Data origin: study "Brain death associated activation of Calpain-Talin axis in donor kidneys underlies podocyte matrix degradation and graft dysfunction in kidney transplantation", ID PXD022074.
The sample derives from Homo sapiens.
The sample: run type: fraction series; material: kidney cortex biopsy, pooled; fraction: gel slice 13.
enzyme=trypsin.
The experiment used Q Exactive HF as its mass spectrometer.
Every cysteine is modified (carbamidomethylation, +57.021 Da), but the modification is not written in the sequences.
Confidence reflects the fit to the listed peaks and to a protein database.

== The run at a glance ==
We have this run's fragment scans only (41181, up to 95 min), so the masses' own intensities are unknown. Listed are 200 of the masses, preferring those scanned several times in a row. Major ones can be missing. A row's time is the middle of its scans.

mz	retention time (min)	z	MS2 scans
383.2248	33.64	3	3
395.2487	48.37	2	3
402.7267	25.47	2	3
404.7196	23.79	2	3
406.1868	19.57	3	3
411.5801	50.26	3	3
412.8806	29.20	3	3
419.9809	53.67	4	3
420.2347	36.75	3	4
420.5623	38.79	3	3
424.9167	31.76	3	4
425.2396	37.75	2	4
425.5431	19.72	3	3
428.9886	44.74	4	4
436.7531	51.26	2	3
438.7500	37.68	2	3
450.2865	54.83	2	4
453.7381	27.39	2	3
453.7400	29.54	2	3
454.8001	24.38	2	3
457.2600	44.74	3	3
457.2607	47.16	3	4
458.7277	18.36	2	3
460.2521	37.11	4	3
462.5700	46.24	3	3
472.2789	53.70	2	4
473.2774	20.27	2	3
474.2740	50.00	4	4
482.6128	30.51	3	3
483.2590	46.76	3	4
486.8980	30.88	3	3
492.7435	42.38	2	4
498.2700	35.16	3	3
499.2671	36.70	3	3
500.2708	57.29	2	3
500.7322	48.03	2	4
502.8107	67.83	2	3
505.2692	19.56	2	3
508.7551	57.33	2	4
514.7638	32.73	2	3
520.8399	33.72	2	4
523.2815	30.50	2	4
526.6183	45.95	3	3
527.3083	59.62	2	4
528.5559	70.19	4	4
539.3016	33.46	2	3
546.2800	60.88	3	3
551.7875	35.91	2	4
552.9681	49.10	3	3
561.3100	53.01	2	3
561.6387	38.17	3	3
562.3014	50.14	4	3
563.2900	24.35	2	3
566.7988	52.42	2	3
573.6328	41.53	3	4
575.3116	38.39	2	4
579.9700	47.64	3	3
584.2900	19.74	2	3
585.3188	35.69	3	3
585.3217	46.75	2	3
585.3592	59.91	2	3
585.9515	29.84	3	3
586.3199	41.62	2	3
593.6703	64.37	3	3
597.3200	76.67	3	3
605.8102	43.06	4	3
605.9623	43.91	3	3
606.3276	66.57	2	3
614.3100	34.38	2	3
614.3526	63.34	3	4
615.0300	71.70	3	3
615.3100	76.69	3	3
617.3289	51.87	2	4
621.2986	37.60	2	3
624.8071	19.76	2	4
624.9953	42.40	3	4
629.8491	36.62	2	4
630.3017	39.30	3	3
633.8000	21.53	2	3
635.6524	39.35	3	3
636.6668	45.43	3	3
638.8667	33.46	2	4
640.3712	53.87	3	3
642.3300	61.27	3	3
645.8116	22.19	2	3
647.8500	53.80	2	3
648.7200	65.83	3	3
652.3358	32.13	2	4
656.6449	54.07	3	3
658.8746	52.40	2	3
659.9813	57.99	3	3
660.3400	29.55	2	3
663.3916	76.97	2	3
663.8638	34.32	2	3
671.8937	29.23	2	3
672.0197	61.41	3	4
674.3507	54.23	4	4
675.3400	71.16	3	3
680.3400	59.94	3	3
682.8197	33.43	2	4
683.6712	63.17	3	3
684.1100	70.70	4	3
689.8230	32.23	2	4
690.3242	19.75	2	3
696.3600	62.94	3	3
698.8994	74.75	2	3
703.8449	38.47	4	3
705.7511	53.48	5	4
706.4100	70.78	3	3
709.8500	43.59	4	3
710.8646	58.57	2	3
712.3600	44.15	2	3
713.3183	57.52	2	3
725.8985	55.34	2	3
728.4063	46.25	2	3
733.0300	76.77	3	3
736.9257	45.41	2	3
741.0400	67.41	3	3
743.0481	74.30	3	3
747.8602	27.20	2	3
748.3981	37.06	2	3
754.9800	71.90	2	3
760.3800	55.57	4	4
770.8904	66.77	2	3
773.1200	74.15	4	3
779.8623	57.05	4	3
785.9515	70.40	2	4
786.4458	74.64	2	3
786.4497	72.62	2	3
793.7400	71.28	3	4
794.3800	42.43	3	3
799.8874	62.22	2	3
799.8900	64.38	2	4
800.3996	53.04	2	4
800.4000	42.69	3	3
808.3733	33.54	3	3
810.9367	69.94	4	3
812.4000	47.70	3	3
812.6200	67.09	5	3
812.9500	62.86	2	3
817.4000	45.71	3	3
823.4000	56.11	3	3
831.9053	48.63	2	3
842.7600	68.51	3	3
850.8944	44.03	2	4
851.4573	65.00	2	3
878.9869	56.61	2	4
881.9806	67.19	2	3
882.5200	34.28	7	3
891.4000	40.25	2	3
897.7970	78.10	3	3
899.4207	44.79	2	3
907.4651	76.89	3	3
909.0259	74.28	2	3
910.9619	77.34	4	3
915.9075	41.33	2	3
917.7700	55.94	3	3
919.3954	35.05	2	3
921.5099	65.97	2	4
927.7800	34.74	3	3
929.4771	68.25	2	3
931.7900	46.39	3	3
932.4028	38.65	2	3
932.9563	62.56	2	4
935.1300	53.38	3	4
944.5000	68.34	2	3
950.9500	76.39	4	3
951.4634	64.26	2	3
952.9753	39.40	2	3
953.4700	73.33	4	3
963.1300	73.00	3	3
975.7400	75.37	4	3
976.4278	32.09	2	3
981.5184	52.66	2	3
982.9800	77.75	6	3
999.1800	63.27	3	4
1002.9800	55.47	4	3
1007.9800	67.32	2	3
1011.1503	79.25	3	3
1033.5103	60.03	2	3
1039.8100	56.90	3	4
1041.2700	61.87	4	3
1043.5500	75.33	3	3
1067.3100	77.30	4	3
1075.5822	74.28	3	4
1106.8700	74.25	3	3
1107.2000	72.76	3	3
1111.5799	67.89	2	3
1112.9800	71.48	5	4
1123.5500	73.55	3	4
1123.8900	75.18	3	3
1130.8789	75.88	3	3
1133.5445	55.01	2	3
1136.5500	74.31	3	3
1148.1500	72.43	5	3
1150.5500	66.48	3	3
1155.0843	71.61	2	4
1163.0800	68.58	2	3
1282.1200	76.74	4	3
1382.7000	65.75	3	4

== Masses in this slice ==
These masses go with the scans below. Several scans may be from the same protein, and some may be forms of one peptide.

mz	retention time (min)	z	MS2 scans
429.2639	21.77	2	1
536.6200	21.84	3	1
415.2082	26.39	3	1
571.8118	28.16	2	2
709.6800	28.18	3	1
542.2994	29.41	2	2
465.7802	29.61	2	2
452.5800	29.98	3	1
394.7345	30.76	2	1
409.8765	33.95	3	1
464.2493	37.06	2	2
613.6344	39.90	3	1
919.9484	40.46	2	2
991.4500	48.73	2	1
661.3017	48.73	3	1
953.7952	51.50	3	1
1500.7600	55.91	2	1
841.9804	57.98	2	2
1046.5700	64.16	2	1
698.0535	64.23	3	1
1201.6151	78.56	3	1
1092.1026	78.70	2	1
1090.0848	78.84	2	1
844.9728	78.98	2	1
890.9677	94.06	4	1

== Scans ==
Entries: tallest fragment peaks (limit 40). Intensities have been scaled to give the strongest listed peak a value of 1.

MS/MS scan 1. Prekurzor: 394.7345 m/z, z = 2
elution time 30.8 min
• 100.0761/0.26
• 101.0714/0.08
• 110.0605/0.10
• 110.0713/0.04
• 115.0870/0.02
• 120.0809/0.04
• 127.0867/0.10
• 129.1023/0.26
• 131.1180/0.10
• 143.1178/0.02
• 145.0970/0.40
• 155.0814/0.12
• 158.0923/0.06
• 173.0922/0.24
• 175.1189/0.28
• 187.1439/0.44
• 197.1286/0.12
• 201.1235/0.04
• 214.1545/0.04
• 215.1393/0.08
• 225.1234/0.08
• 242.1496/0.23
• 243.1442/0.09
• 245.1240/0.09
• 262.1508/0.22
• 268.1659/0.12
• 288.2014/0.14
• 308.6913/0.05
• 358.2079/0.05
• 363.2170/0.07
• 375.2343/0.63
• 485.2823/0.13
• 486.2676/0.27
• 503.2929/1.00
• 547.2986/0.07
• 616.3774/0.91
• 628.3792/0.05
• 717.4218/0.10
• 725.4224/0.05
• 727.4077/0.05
Peptide candidates: {"ATLQLSR": 0.99}
From: Dipeptidase 1 (DPEP1, P16444)
Fragment annotation: Imm-Q at 101.0714 | a2 at 145.0970 | b2-H2O at 155.0814 | y1-NH3 at 158.0923 | b2 at 173.0922 | y1 at 175.1189 | int(TL-CO) at 187.1439 | int(TL-H2O) at 197.1286 | int(LS) at 201.1235 | int(LQ-CO) at 214.1545 | int(TL) at 215.1393 | int(LQ) at 242.1496 | y4-H2O^2 at 243.1442 | y2-NH3 at 245.1240 | y2 at 262.1508 | b3-H2O at 268.1659 | y5^2 at 308.6913 | y3-NH3 at 358.2079 | y3 at 375.2343 | y4-H2O at 485.2823 | y4-NH3 at 486.2676 | y4 at 503.2929 | y5 at 616.3774 | y6 at 717.4218

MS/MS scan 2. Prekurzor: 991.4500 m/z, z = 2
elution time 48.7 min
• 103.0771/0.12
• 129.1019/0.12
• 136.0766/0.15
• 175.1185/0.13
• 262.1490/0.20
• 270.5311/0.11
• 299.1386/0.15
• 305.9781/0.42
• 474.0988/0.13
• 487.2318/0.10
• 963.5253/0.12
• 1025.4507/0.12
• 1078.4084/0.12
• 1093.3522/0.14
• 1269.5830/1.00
Peptide candidates: {"YYGESLPFGDNSFKDSR": 0.90}
From: Lysosomal Pro-X carboxypeptidase (PRCP, P42785)
Fragment annotation: Imm-Y at 136.0766 | y1 at 175.1185 | y2 at 262.1490 | a2 at 299.1386 | y9 at 1025.4507 | y11 at 1269.5830

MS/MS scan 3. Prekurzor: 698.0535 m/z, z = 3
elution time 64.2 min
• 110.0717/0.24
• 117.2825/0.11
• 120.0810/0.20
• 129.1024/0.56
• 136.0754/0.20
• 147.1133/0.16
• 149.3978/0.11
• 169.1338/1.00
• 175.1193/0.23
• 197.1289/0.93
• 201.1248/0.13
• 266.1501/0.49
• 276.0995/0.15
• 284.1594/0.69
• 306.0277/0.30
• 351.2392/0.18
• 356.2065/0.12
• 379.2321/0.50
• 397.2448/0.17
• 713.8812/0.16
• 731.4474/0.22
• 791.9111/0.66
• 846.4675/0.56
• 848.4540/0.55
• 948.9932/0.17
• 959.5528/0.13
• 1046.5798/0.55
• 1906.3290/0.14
Peptide candidates: {"[+26.0157]-VASLIGVEGGHSIDSSLGVLR": 0.90}
From: Dipeptidase 1 (DPEP1, P16444)
Fragment annotation: Imm-H at 110.0717 | a2 at 169.1338 | y1 at 175.1193 | b2 at 197.1289 | int(SL) at 201.1248 | b3-H2O at 266.1501 | b3 at 284.1594 | b4-H2O at 379.2321 | b4 at 397.2448 | y7 at 731.4474 | y16^2 at 791.9111 | y8 at 846.4675 | y17^2 at 848.4540 | y9 at 959.5528 | precursor^2 at 1046.5798

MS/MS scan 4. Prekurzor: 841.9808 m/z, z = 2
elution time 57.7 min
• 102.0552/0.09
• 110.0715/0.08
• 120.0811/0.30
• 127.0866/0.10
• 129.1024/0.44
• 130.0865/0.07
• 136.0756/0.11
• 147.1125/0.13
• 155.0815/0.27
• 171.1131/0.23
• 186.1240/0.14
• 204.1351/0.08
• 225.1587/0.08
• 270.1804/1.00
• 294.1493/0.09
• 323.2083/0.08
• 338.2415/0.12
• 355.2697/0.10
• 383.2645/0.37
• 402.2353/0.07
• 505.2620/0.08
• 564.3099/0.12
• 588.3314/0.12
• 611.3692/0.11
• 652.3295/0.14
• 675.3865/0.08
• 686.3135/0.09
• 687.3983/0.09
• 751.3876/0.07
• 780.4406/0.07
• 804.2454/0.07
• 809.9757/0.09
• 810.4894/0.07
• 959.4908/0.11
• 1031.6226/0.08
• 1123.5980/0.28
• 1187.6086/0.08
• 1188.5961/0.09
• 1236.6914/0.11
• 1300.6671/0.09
Peptide candidates: {"LGVLIDLAHVSVATM[+15.9949]K": 0.99}
From: Dipeptidase 1 (DPEP1, P16444)
Fragment annotation: Imm-H at 110.0715 | y1-H2O at 129.1024 | y1-NH3 at 130.0865 | y1 at 147.1125 | b2 at 171.1131 | b3 at 270.1804 | y2 at 294.1493 | a4 at 355.2697 | b4 at 383.2645 | y4-CH4SO at 402.2353 | y6-CH4SO at 588.3314 | b6 at 611.3692 | y6 at 652.3295 | y7-CH4SO at 687.3983 | y7 at 751.3876 | precursor-CH4SO^2 at 809.9757 | y9 at 959.4908 | b10 at 1031.6226 | y11 at 1187.6086 | y12-CH4SO at 1236.6914 | y12 at 1300.6671

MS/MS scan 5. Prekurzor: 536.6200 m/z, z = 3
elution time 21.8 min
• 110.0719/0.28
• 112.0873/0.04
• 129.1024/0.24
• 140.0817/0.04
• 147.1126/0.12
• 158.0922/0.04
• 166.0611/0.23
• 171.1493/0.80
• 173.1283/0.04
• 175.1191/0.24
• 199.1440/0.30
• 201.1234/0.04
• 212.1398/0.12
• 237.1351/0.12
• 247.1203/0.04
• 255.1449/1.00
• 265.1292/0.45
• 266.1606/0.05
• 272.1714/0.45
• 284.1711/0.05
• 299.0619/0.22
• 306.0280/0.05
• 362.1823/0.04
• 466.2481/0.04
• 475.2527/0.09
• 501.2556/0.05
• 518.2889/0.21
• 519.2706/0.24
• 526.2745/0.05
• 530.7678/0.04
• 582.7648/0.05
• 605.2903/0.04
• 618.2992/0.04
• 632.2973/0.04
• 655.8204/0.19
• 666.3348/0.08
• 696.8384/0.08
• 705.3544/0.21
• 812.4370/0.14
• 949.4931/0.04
Peptide candidates: {"VVVTMEHSAKGNAHK": 0.90}
From: Succinyl-CoA:3-ketoacid coenzyme A transferase 1, mitochondrial (OXCT1, P55809)
Fragment annotation: Imm-H at 110.0719 | y1-H2O at 129.1024 | y1 at 147.1126 | a2 at 171.1493 | b2 at 199.1440 | y2-H2O at 266.1606 | y2 at 284.1711 | y9-H2O^2 at 466.2481 | y9^2 at 475.2527 | y5 at 526.2745 | y10-H2O^2 at 530.7678 | y11^2 at 605.2903 | y12^2 at 655.8204 | y13-NH3^2 at 696.8384 | y13^2 at 705.3544 | y8 at 812.4370 | y9 at 949.4931

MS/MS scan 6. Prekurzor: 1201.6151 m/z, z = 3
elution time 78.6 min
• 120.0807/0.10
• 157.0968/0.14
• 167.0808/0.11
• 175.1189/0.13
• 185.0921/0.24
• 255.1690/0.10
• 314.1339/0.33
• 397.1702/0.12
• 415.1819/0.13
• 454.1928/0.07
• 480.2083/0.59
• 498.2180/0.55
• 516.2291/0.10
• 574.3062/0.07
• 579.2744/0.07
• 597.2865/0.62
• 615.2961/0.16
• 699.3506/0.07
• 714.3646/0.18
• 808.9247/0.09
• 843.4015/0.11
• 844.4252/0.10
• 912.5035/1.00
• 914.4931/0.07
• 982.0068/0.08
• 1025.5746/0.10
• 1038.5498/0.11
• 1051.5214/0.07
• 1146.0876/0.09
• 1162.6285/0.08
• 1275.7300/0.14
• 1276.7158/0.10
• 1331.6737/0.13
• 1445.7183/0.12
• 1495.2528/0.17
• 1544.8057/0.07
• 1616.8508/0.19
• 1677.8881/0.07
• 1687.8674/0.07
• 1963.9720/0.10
Peptide candidates: {"[+42.0106]-AAETTVVEVEEIVDIGAFAPEDIHIPQIYVHR": 0.90}
From: Succinyl-CoA:3-ketoacid coenzyme A transferase 1, mitochondrial (OXCT1, P55809)
Fragment annotation: Imm-F at 120.0807 | a2 at 157.0968 | b2-H2O at 167.0808 | y1 at 175.1189 | b2 at 185.0921 | b3 at 314.1339 | b4-H2O at 397.1702 | b4 at 415.1819 | b5-H2O at 498.2180 | b5 at 516.2291 | y4 at 574.3062 | b6-H2O at 597.2865 | b6 at 615.2961 | b7 at 714.3646 | y13^2 at 808.9247 | b8 at 843.4015 | y7 at 912.5035 | y17^2 at 982.0068 | y8 at 1025.5746 | y18^2 at 1038.5498 | y9 at 1162.6285 | y10 at 1275.7300 | y13 at 1616.8508 | y14 at 1687.8674

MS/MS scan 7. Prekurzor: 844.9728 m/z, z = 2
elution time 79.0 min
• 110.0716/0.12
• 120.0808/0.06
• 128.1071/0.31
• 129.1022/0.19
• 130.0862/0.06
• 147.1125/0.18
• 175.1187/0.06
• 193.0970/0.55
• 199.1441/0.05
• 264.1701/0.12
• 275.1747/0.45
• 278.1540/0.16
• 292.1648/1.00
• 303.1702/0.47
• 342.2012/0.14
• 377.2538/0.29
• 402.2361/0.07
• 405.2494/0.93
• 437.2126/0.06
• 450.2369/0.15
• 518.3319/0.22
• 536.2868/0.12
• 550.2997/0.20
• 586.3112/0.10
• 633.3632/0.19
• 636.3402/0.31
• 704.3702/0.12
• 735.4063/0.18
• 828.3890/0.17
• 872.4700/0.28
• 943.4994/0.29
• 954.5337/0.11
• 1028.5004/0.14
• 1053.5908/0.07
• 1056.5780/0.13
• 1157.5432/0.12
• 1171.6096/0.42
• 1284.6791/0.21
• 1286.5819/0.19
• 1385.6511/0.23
Peptide candidates: unidentified

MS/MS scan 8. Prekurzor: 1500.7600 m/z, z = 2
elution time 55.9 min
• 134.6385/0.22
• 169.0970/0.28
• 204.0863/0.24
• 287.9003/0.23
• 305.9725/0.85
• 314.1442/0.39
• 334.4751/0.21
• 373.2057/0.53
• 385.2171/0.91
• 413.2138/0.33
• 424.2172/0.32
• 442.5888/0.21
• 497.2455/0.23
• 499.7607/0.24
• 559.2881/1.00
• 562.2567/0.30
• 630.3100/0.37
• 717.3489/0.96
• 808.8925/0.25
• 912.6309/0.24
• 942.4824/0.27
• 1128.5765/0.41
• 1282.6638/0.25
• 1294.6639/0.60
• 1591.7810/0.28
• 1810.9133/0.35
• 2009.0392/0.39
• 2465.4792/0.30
Peptide candidates: {"AGGAGVPAFYTPTGYGTLVQEGGSPIKYNK": 0.60}
From: Succinyl-CoA:3-ketoacid coenzyme A transferase 1, mitochondrial (OXCT1, P55809), if the peptide is right
Fragment annotation: b5 at 314.1442 | a6 at 385.2171 | b6 at 413.2138 | y3 at 424.2172 | y21-NH3^2 at 1128.5765 | y24^2 at 1294.6639 | y17 at 1810.9133 | y19 at 2009.0392

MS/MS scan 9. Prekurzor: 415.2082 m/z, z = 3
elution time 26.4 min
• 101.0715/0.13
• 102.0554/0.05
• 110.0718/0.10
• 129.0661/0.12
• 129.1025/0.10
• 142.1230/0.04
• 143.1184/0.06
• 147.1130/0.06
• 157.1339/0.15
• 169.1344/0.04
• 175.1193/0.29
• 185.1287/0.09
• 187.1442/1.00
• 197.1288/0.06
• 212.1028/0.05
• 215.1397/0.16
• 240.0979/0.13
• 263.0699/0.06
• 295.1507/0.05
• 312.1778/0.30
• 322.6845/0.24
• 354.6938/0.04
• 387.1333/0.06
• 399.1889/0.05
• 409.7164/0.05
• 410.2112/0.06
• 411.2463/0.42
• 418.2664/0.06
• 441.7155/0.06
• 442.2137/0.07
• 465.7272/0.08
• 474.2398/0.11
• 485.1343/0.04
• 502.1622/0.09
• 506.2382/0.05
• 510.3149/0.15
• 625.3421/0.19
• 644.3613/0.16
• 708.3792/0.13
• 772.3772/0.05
Peptide candidates: {"TLEQM[+15.9949]DVVHR": 0.99}
From: Dipeptidase 1 (DPEP1, P16444)
Fragment annotation: Imm-Q at 101.0715 | Imm-E at 102.0554 | Imm-H at 110.0718 | y1 at 175.1193 | a2 at 187.1442 | b2-H2O at 197.1288 | b2 at 215.1397 | int(M[+15.9949]D) at 263.0699 | y2-NH3 at 295.1507 | y2 at 312.1778 | y3 at 411.2463 | y7-H2O^2 at 441.7155 | y7-H2O^2 isotope at 442.2137 | y8-H2O^2 at 506.2382 | y4 at 510.3149 | y5 at 625.3421 | y6-CH4SO at 708.3792 | y6 at 772.3772

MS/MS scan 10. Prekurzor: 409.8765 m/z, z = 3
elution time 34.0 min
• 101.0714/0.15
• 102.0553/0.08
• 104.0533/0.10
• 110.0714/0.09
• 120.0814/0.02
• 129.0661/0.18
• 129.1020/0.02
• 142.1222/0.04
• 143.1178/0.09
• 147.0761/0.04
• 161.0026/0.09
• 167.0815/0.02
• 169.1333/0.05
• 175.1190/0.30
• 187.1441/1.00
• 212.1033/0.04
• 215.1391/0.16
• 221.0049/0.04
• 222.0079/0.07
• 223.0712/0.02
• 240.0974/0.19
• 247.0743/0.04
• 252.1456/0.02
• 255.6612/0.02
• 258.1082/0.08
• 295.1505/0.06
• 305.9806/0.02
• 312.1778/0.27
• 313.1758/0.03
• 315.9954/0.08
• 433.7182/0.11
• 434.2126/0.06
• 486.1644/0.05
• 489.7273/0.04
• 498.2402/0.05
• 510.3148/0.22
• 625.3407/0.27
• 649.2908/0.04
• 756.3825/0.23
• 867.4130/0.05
Relative to scan 9, this peptide measures about 16.00 Da lighter. Recurring here: scan 9's b2, y1, y2, y4 and y5. Moved by the same mass: scan 9's y6 to 756.3825.
Peptide candidates: {"TLEQMDVVHR": 0.99}
From: Dipeptidase 1 (DPEP1, P16444)
Fragment annotation: Imm-Q at 101.0714 | Imm-E at 102.0553 | Imm-M at 104.0533 | Imm-H at 110.0714 | y1 at 175.1190 | a2 at 187.1441 | b2 at 215.1391 | int(EQ-H2O) at 240.0974 | int(MD) at 247.0743 | y4^2 at 255.6612 | int(EQ) at 258.1082 | y2-NH3 at 295.1505 | y2 at 312.1778 | y5^2 at 313.1758 | y7-H2O^2 at 433.7182 | y7-NH3^2 at 434.2126 | y8-H2O^2 at 498.2402 | y4 at 510.3148 | y5 at 625.3407 | y6 at 756.3825 | y7-NH3 at 867.4130

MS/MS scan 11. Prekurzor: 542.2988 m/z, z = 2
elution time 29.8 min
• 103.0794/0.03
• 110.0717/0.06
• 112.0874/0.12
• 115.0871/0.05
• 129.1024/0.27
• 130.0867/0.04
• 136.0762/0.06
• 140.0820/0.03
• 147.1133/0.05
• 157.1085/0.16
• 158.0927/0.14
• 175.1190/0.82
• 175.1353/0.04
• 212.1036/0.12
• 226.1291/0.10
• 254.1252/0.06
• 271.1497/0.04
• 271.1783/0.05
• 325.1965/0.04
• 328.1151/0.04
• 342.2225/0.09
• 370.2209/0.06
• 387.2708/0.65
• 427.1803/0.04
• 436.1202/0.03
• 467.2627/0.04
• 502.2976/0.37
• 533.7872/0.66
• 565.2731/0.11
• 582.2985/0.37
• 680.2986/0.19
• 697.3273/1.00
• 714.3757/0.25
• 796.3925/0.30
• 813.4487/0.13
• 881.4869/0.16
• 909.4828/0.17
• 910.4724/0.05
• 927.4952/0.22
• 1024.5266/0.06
Peptide candidates: {"RNVPDDVLR": 0.99}
From: Dipeptidase 1 (DPEP1, P16444)
Fragment annotation: Imm-R-NH3 at 112.0874 | y1-H2O at 157.1085 | y1-NH3 at 158.0927 | y1 at 175.1190 | b2-NH3 at 254.1252 | b2 at 271.1497 | y2-NH3 at 271.1783 | int(PDD) at 328.1151 | a3 at 342.2225 | b3 at 370.2209 | y3 at 387.2708 | int(VPDD) at 427.1803 | y4 at 502.2976 | precursor-NH3^2 at 533.7872 | b5-NH3 at 565.2731 | b5 at 582.2985 | b6-NH3 at 680.2986 | b6 at 697.3273 | y6 at 714.3757 | b7 at 796.3925 | y7 at 813.4487 | a8 at 881.4869 | b8 at 909.4828 | y8-NH3 at 910.4724 | y8 at 927.4952

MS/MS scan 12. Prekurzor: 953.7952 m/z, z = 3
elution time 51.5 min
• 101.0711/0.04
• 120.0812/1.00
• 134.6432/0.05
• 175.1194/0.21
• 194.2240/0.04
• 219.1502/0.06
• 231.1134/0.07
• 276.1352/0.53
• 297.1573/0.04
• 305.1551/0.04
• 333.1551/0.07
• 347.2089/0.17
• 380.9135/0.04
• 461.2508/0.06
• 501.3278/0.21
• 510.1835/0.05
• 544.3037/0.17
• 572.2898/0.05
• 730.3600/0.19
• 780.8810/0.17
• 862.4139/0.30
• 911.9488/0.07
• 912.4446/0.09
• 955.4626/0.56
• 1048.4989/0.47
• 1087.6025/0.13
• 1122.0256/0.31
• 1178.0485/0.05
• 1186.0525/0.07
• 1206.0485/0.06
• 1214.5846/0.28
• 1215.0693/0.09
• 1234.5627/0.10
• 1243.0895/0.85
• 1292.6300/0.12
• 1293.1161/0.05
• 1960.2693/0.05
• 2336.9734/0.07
Peptide candidates: {"AGFVGGQFWSVYTPCDTQNKDAVRR": 0.99}
From: Dipeptidase 1 (DPEP1, P16444)
Fragment annotation: a2 at 101.0711 | Imm-F at 120.0812 | y1 at 175.1194 | b3 at 276.1352 | int(GQF) at 333.1551 | y4 at 501.3278 | y9^2 at 544.3037 | y12^2 at 730.3600 | y13^2 at 780.8810 | y14^2 at 862.4139 | y15^2 at 911.9488 | y15^2 isotope at 912.4446 | y16^2 at 955.4626 | y17^2 at 1048.4989 | y9 at 1087.6025 | y18^2 at 1122.0256 | y19^2 at 1186.0525 | y20^2 at 1214.5846 | y21-NH3^2 at 1234.5627 | y21^2 at 1243.0895 | y22^2 at 1292.6300

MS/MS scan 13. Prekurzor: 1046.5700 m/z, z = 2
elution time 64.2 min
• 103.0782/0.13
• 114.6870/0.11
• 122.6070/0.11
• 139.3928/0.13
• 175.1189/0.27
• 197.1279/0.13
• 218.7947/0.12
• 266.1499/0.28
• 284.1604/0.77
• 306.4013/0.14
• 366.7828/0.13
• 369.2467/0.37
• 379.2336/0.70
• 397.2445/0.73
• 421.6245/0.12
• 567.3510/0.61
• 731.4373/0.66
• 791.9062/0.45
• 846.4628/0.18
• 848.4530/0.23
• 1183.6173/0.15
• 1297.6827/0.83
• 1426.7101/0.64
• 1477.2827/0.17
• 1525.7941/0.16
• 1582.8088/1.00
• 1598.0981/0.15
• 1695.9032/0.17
Same neutral mass as scan 3, at another charge and at about the same time. Shared peaks include scan 3's b2, b3, b4, y1, y7, y8, y16^2 and y17^2.
Peptide candidates: {"[+26.0157]-VASLIGVEGGHSIDSSLGVLR": 0.90}
From: Dipeptidase 1 (DPEP1, P16444)
Fragment annotation: y1 at 175.1189 | b2 at 197.1279 | b3-H2O at 266.1499 | b3 at 284.1604 | a4 at 369.2467 | b4-H2O at 379.2336 | b4 at 397.2445 | b6 at 567.3510 | y7 at 731.4373 | y16^2 at 791.9062 | y8 at 846.4628 | y17^2 at 848.4530 | y13 at 1297.6827 | y14 at 1426.7101 | y15 at 1525.7941 | y16 at 1582.8088 | y17 at 1695.9032

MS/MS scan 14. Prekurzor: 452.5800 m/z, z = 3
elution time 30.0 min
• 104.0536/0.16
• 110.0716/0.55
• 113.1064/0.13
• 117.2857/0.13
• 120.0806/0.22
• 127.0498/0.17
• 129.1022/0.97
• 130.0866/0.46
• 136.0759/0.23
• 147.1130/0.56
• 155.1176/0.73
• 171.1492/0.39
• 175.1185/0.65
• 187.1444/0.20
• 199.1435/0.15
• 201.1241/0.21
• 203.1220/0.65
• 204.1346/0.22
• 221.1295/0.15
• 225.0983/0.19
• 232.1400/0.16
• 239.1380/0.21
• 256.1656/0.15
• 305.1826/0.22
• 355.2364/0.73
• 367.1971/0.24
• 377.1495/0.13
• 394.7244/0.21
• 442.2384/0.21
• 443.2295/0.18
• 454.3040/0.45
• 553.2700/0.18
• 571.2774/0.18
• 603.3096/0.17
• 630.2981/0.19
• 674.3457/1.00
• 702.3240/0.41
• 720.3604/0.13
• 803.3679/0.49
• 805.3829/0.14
Peptide candidates: {"[+26.0157]-TKVVVTMEHSAK": 0.85}
From: Succinyl-CoA:3-ketoacid coenzyme A transferase 1, mitochondrial (OXCT1, P55809)
Fragment annotation: Imm-M at 104.0536 | Imm-H at 110.0716 | y1-H2O at 129.1022 | y1-NH3 at 130.0866 | y1 at 147.1130 | int(VV-CO) at 171.1492 | int(VV) at 199.1435 | y2-NH3 at 201.1241 | int(HS) at 225.0983 | b2-NH3 at 239.1380 | b2 at 256.1656 | y3 at 305.1826 | b3 at 355.2364 | y4 at 442.2384 | b4 at 454.3040 | y5-H2O at 553.2700 | y5 at 571.2774 | y6 at 702.3240 | y7 at 803.3679

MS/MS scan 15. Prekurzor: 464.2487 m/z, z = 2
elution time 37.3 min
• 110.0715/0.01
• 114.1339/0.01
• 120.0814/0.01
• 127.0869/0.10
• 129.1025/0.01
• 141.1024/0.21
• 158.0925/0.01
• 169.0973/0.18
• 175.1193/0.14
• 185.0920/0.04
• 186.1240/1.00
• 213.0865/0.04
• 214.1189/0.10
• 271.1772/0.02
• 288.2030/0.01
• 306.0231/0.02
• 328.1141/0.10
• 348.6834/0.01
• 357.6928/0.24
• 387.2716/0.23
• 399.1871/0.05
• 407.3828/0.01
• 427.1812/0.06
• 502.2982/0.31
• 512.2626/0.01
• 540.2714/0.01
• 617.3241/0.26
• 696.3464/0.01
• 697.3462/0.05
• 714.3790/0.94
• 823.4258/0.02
Relative to scan 11, this peptide measures about 156.10 Da lighter. Shared peaks include that scan's y1, y3, y4 and y6. Shifted by that mass: that scan's b3 to 214.1189 (b2 here).
Peptide candidates: {"NVPDDVLR": 0.99}
From: Dipeptidase 1 (DPEP1, P16444)
Fragment annotation: y1-NH3 at 158.0925 | y1 at 175.1193 | int(PD-CO) at 185.0920 | a2 at 186.1240 | int(PD) at 213.0865 | b2 at 214.1189 | y2-NH3 at 271.1772 | y2 at 288.2030 | int(PDD) at 328.1141 | y6-H2O^2 at 348.6834 | y6^2 at 357.6928 | y3 at 387.2716 | int(VPDD) at 427.1812 | y4 at 502.2982 | y5 at 617.3241 | y6-NH3 at 697.3462 | y6 at 714.3790

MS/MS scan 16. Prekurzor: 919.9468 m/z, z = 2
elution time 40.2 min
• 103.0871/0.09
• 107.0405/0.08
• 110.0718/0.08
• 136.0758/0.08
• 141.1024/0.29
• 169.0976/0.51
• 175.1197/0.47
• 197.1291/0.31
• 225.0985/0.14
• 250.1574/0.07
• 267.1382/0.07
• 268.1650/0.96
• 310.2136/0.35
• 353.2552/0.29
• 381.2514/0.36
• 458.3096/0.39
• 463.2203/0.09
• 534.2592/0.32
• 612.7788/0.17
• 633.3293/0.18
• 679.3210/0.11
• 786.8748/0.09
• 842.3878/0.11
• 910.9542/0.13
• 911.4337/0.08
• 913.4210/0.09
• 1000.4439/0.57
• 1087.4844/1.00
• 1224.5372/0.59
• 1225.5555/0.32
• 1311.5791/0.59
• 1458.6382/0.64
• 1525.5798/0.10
Peptide candidates: {"APVIFSHSSAYSVCASR": 0.99}
From: Dipeptidase 1 (DPEP1, P16444)
Fragment annotation: Imm-H at 110.0718 | Imm-Y at 136.0758 | a2 at 141.1024 | b2 at 169.0976 | y1 at 175.1197 | int(PV) at 197.1291 | int(SH) at 225.0985 | b3-H2O at 250.1574 | b3 at 268.1650 | int(PVI) at 310.2136 | a4 at 353.2552 | b4 at 381.2514 | y11^2 at 612.7788 | y6 at 679.3210 | y7 at 842.3878 | precursor-H2O^2 at 910.9542 | precursor-NH3^2 at 911.4337 | y8 at 913.4210 | y9 at 1000.4439 | y10 at 1087.4844 | y11 at 1224.5372 | y12 at 1311.5791 | y13 at 1458.6382

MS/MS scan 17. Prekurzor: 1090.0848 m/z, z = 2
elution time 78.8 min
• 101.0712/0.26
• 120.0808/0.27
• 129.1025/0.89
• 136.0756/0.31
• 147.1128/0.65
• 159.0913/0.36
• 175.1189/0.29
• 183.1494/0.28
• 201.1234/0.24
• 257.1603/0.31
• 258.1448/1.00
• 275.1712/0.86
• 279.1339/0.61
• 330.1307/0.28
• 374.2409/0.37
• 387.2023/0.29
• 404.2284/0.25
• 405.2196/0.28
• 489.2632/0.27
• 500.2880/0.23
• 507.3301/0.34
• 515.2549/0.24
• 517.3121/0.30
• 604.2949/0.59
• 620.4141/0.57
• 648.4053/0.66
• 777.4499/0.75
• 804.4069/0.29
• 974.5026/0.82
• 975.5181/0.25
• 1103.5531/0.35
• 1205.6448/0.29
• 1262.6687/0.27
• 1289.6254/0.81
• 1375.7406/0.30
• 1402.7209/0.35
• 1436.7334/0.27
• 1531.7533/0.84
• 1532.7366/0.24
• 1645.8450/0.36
Peptide candidates: unidentified

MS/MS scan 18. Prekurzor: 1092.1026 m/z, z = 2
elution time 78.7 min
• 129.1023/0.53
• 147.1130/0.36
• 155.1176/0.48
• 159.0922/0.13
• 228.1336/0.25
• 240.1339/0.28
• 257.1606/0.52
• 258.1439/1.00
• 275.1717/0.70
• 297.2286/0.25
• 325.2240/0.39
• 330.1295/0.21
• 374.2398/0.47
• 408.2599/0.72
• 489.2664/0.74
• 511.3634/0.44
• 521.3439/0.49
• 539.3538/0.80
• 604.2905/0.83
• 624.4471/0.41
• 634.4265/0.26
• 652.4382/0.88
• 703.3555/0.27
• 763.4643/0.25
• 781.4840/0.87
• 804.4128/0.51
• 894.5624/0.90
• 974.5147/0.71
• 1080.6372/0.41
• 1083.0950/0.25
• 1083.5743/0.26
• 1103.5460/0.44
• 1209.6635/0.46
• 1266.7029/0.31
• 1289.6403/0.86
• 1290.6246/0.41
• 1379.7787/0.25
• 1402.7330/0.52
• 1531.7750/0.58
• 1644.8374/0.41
Peptide candidates: {"[+26.0157]-KGLTLIELWEGLTVDDVQK": 0.90}
From: Succinyl-CoA:3-ketoacid coenzyme A transferase 1, mitochondrial (OXCT1, P55809)
Fragment annotation: y1-H2O at 129.1023 | y1 at 147.1130 | b1 at 155.1176 | Imm-W at 159.0922 | int(VQ) at 228.1336 | y2-H2O at 257.1606 | y2-NH3 at 258.1439 | y2 at 275.1717 | a3 at 297.2286 | b3 at 325.2240 | int(VDD) at 330.1295 | y3 at 374.2398 | b4-H2O at 408.2599 | y4 at 489.2664 | a5 at 511.3634 | b5-H2O at 521.3439 | b5 at 539.3538 | y5 at 604.2905 | a6 at 624.4471 | b6-H2O at 634.4265 | b6 at 652.4382 | y6 at 703.3555 | b7-H2O at 763.4643 | b7 at 781.4840 | y7 at 804.4128 | b8 at 894.5624 | y9 at 974.5147 | b9 at 1080.6372 | precursor-H2O^2 at 1083.0950 | precursor-NH3^2 at 1083.5743 | y10 at 1103.5460 | b11 at 1266.7029 | y11 at 1289.6403 | b12 at 1379.7787 | y12 at 1402.7330 | y13 at 1531.7750 | y14 at 1644.8374

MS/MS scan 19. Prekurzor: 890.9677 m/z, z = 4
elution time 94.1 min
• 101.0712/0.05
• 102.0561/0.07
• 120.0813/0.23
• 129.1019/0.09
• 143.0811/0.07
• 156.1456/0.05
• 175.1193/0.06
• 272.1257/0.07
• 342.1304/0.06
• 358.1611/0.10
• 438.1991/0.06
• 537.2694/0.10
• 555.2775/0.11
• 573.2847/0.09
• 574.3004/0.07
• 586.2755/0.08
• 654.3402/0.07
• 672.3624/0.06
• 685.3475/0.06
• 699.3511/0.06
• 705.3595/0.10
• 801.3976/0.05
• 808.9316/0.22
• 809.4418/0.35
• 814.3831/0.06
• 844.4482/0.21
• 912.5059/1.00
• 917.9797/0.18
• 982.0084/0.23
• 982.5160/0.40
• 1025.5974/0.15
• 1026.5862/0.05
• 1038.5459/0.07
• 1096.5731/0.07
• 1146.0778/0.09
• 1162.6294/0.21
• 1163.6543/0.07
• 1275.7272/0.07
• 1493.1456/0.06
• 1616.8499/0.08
Relative to scan 6, this peptide measures about 41.98 Da lighter. Recurring here: that scan's y7, y8, y9, y10, y13, y13^2, y17^2 and y18^2.
Peptide candidates: {"AAETTVVEVEEIVDIGAFAPEDIHIPQIYVHR": 0.90}
From: Succinyl-CoA:3-ketoacid coenzyme A transferase 1, mitochondrial (OXCT1, P55809)
Fragment annotation: Imm-Q at 101.0712 | Imm-E at 102.0561 | Imm-F at 120.0813 | b2 at 143.0811 | y1 at 175.1193 | b3 at 272.1257 | int(PED) at 342.1304 | int(EVE) at 358.1611 | b6-H2O at 555.2775 | b6 at 573.2847 | y4 at 574.3004 | b7-H2O at 654.3402 | b7 at 672.3624 | int(PEDIHI) at 705.3595 | b8 at 801.3976 | y13^2 at 808.9316 | y14^2 at 844.4482 | y7 at 912.5059 | y15^2 at 917.9797 | y17^2 at 982.0084 | y17^2 isotope at 982.5160 | y8 at 1025.5974 | y18^2 at 1038.5459 | y9 at 1162.6294 | y10 at 1275.7272 | y13 at 1616.8499

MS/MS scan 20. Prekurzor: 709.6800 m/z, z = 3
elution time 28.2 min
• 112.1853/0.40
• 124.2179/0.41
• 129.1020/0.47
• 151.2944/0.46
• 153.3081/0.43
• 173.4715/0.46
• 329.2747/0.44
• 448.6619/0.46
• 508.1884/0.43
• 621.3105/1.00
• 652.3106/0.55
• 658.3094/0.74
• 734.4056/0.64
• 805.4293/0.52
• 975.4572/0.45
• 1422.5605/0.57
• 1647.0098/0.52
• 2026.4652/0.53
Peptide candidates: no confident match

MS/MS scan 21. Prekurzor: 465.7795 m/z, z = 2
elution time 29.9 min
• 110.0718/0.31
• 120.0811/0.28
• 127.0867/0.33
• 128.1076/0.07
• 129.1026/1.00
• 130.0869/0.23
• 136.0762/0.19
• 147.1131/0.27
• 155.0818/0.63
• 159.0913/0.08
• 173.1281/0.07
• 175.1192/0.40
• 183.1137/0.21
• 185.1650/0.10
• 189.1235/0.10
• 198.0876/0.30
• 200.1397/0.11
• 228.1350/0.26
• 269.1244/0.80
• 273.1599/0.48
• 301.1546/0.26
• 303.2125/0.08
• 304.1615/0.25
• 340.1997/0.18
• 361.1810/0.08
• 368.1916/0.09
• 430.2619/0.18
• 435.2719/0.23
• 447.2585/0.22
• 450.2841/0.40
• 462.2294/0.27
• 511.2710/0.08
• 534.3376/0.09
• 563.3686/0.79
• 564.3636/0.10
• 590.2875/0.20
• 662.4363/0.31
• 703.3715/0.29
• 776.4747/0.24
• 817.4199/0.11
Peptide candidates: {"[+26.0157]-AGNVIFRK": 0.75}
From: Succinyl-CoA:3-ketoacid coenzyme A transferase 1, mitochondrial (OXCT1, P55809), if the peptide is right
Fragment annotation: Imm-F at 120.0811 | a2 at 127.0867 | y1-H2O at 129.1026 | y1-NH3 at 130.0869 | y1 at 147.1131 | b2 at 155.0818 | b3 at 269.1244 | y2 at 303.2125 | a4 at 340.1997 | b4 at 368.1916 | y3 at 450.2841 | y4 at 563.3686 | y5 at 662.4363 | y6 at 776.4747

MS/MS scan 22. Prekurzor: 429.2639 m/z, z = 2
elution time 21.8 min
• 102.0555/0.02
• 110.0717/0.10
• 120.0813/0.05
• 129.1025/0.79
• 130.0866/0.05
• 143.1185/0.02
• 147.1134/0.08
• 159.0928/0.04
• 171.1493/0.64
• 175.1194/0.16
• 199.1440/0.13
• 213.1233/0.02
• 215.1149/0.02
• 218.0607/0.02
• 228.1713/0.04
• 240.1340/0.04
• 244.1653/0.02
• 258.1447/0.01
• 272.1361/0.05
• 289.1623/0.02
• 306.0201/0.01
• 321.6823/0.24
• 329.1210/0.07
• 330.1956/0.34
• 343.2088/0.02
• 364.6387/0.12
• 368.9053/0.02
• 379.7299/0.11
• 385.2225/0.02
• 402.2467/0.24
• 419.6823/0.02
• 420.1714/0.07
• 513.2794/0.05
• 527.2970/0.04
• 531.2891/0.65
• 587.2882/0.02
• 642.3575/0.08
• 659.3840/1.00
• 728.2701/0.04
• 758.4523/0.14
Peptide candidates: {"VVKELNR": 0.99}
From: Dipeptidase 1 (DPEP1, P16444)
Fragment annotation: Imm-E at 102.0555 | a2 at 171.1493 | y1 at 175.1194 | b2 at 199.1440 | int(VK) at 228.1713 | int(KE-H2O) at 240.1340 | int(KE) at 258.1447 | y2-NH3 at 272.1361 | y2 at 289.1623 | y5-NH3^2 at 321.6823 | y5^2 at 330.1956 | y6^2 at 379.7299 | y3-NH3 at 385.2225 | y3 at 402.2467 | y4-H2O at 513.2794 | y4 at 531.2891 | y5-NH3 at 642.3575 | y5 at 659.3840 | y6 at 758.4523

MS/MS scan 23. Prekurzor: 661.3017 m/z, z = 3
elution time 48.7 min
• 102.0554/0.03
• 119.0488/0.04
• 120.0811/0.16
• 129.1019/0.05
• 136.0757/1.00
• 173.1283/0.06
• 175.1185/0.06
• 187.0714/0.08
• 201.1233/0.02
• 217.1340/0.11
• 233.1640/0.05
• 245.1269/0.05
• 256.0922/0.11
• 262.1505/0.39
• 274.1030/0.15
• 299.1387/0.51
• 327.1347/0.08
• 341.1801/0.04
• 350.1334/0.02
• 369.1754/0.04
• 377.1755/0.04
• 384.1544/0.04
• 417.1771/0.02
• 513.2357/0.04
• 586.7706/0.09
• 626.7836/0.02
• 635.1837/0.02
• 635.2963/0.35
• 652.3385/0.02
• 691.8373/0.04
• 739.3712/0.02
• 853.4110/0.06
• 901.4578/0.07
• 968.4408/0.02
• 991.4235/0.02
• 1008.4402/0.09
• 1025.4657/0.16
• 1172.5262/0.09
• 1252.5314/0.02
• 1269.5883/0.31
The same neutral mass as scan 2, in a different charge state and at about the same time. Recurring here: scan 2's y1, y2, y9 and y11.
Peptide candidates: {"YYGESLPFGDNSFKDSR": 0.99}
From: Lysosomal Pro-X carboxypeptidase (PRCP, P42785)
Fragment annotation: Imm-E at 102.0554 | Imm-F at 120.0811 | Imm-Y at 136.0757 | int(SL-CO) at 173.1283 | y1 at 175.1185 | int(GE) at 187.0714 | int(SL) at 201.1233 | y2-NH3 at 245.1269 | int(GES-H2O) at 256.0922 | y2 at 262.1505 | int(GES) at 274.1030 | a2 at 299.1387 | b2 at 327.1347 | int(YGE) at 350.1334 | y3 at 377.1755 | b3 at 384.1544 | int(PFGD) at 417.1771 | y9^2 at 513.2357 | y10^2 at 586.7706 | y11-NH3^2 at 626.7836 | y11^2 at 635.2963 | y5 at 652.3385 | y12^2 at 691.8373 | y6 at 739.3712 | y7 at 853.4110 | y8 at 968.4408 | y9-NH3 at 1008.4402 | y9 at 1025.4657 | y10 at 1172.5262 | y11 at 1269.5883

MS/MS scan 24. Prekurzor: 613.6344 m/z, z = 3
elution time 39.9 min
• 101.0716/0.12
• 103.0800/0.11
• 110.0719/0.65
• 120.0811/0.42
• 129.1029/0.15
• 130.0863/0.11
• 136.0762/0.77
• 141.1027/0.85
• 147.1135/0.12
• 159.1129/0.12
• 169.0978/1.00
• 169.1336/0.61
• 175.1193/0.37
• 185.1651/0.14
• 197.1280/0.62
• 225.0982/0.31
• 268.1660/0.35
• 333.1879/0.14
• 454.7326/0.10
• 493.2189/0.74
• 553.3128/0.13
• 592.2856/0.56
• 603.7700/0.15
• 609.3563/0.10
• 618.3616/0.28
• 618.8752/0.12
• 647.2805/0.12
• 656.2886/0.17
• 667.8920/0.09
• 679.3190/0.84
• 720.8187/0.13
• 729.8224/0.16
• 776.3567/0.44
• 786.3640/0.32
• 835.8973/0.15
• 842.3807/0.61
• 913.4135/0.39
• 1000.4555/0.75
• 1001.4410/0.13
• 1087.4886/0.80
The same neutral mass as scan 16, in a different charge state and at about the same time. Shared peaks include scan 16's b2, b3, y1, y6, y7, y8, y9 and y10.
Peptide candidates: {"APVIFSHSSAYSVCASR": 0.99}
From: Dipeptidase 1 (DPEP1, P16444)
Fragment annotation: Imm-H at 110.0719 | Imm-F at 120.0811 | Imm-Y at 136.0762 | a2 at 141.1027 | b2 at 169.0978 | int(PV-CO) at 169.1336 | y1 at 175.1193 | int(PV) at 197.1280 | int(SH) at 225.0982 | b3 at 268.1660 | y3 at 333.1879 | b9-H2O^2 at 454.7326 | y4 at 493.2189 | y5 at 592.2856 | y11-H2O^2 at 603.7700 | y12-H2O^2 at 647.2805 | y12^2 at 656.2886 | y6 at 679.3190 | y13-H2O^2 at 720.8187 | y13^2 at 729.8224 | y14^2 at 786.3640 | y15^2 at 835.8973 | y7 at 842.3807 | y8 at 913.4135 | y9 at 1000.4555 | y10 at 1087.4886

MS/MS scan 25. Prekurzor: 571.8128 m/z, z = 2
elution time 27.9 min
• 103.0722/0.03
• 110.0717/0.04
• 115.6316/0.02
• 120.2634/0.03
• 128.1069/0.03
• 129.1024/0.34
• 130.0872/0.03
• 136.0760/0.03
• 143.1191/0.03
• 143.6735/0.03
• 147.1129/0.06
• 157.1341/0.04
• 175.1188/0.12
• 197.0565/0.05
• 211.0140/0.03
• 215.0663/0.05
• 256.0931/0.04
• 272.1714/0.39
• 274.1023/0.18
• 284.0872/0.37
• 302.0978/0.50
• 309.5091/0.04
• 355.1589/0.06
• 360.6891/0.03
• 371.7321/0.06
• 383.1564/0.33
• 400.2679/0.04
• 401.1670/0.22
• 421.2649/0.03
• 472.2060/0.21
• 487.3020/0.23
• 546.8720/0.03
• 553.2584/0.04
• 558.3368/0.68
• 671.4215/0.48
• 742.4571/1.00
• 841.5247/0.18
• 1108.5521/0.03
Peptide candidates: {"[+42.0106]-DGSVAIASKPR": 0.90}
From: Succinyl-CoA:3-ketoacid coenzyme A transferase 1, mitochondrial (OXCT1, P55809)
Fragment annotation: y1 at 175.1188 | b2-H2O at 197.0565 | b2 at 215.0663 | y2 at 272.1714 | a3 at 274.1023 | b3-H2O at 284.0872 | b3 at 302.0978 | y7^2 at 371.7321 | b4-H2O at 383.1564 | y3 at 400.2679 | b4 at 401.1670 | y8^2 at 421.2649 | b5 at 472.2060 | y4 at 487.3020 | y5 at 558.3368 | y6 at 671.4215 | y7 at 742.4571 | y8 at 841.5247

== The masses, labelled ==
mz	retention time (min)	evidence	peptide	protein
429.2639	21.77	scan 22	VVKELNR	DPEP1
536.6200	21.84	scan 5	VVVTMEHSAKGNAHK	OXCT1
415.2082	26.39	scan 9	TLEQM[+15.9949]DVVHR	DPEP1
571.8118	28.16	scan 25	[+42.0106]-DGSVAIASKPR	OXCT1
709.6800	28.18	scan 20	unknown	-
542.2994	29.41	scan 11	RNVPDDVLR	DPEP1
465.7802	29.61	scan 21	[+26.0157]-AGNVIFRK (uncertain)	OXCT1, if the peptide is right
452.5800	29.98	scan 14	[+26.0157]-TKVVVTMEHSAK	OXCT1
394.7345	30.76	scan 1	ATLQLSR	DPEP1
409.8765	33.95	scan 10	TLEQMDVVHR	DPEP1
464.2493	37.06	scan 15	NVPDDVLR	DPEP1
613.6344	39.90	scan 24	APVIFSHSSAYSVCASR	DPEP1
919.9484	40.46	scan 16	APVIFSHSSAYSVCASR	DPEP1
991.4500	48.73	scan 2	YYGESLPFGDNSFKDSR	PRCP
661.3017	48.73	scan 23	YYGESLPFGDNSFKDSR	PRCP
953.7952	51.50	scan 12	AGFVGGQFWSVYTPCDTQNKDAVRR	DPEP1
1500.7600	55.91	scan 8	AGGAGVPAFYTPTGYGTLVQEGGSPIKYNK (uncertain)	OXCT1, if the peptide is right
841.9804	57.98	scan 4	LGVLIDLAHVSVATM[+15.9949]K	DPEP1
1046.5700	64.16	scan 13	[+26.0157]-VASLIGVEGGHSIDSSLGVLR	DPEP1
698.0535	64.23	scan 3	[+26.0157]-VASLIGVEGGHSIDSSLGVLR	DPEP1
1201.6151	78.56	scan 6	[+42.0106]-AAETTVVEVEEIVDIGAFAPEDIHIPQIYVHR	OXCT1
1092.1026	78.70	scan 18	[+26.0157]-KGLTLIELWEGLTVDDVQK	OXCT1
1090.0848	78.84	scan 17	unknown	-
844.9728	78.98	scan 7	unknown	-
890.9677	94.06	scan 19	AAETTVVEVEEIVDIGAFAPEDIHIPQIYVHR	OXCT1

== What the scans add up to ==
- Scans 1, 3, 4, 9, 10, 11, 12, 13, 15, 16, 22 and 24: 9 peptides of Dipeptidase 1 (DPEP1, P16444). These scans cover residues 73-107, 134-154 and 199-254 of its 411 residues.
- Scans 5, 6, 14, 18, 19 and 25: 5 peptides of Succinyl-CoA:3-ketoacid coenzyme A transferase 1, mitochondrial (OXCT1, P55809). These scans cover residues 177-187, 237-268, 435-451 and 482-500 of its 520 residues. Scans 8 and 21 may belong here too.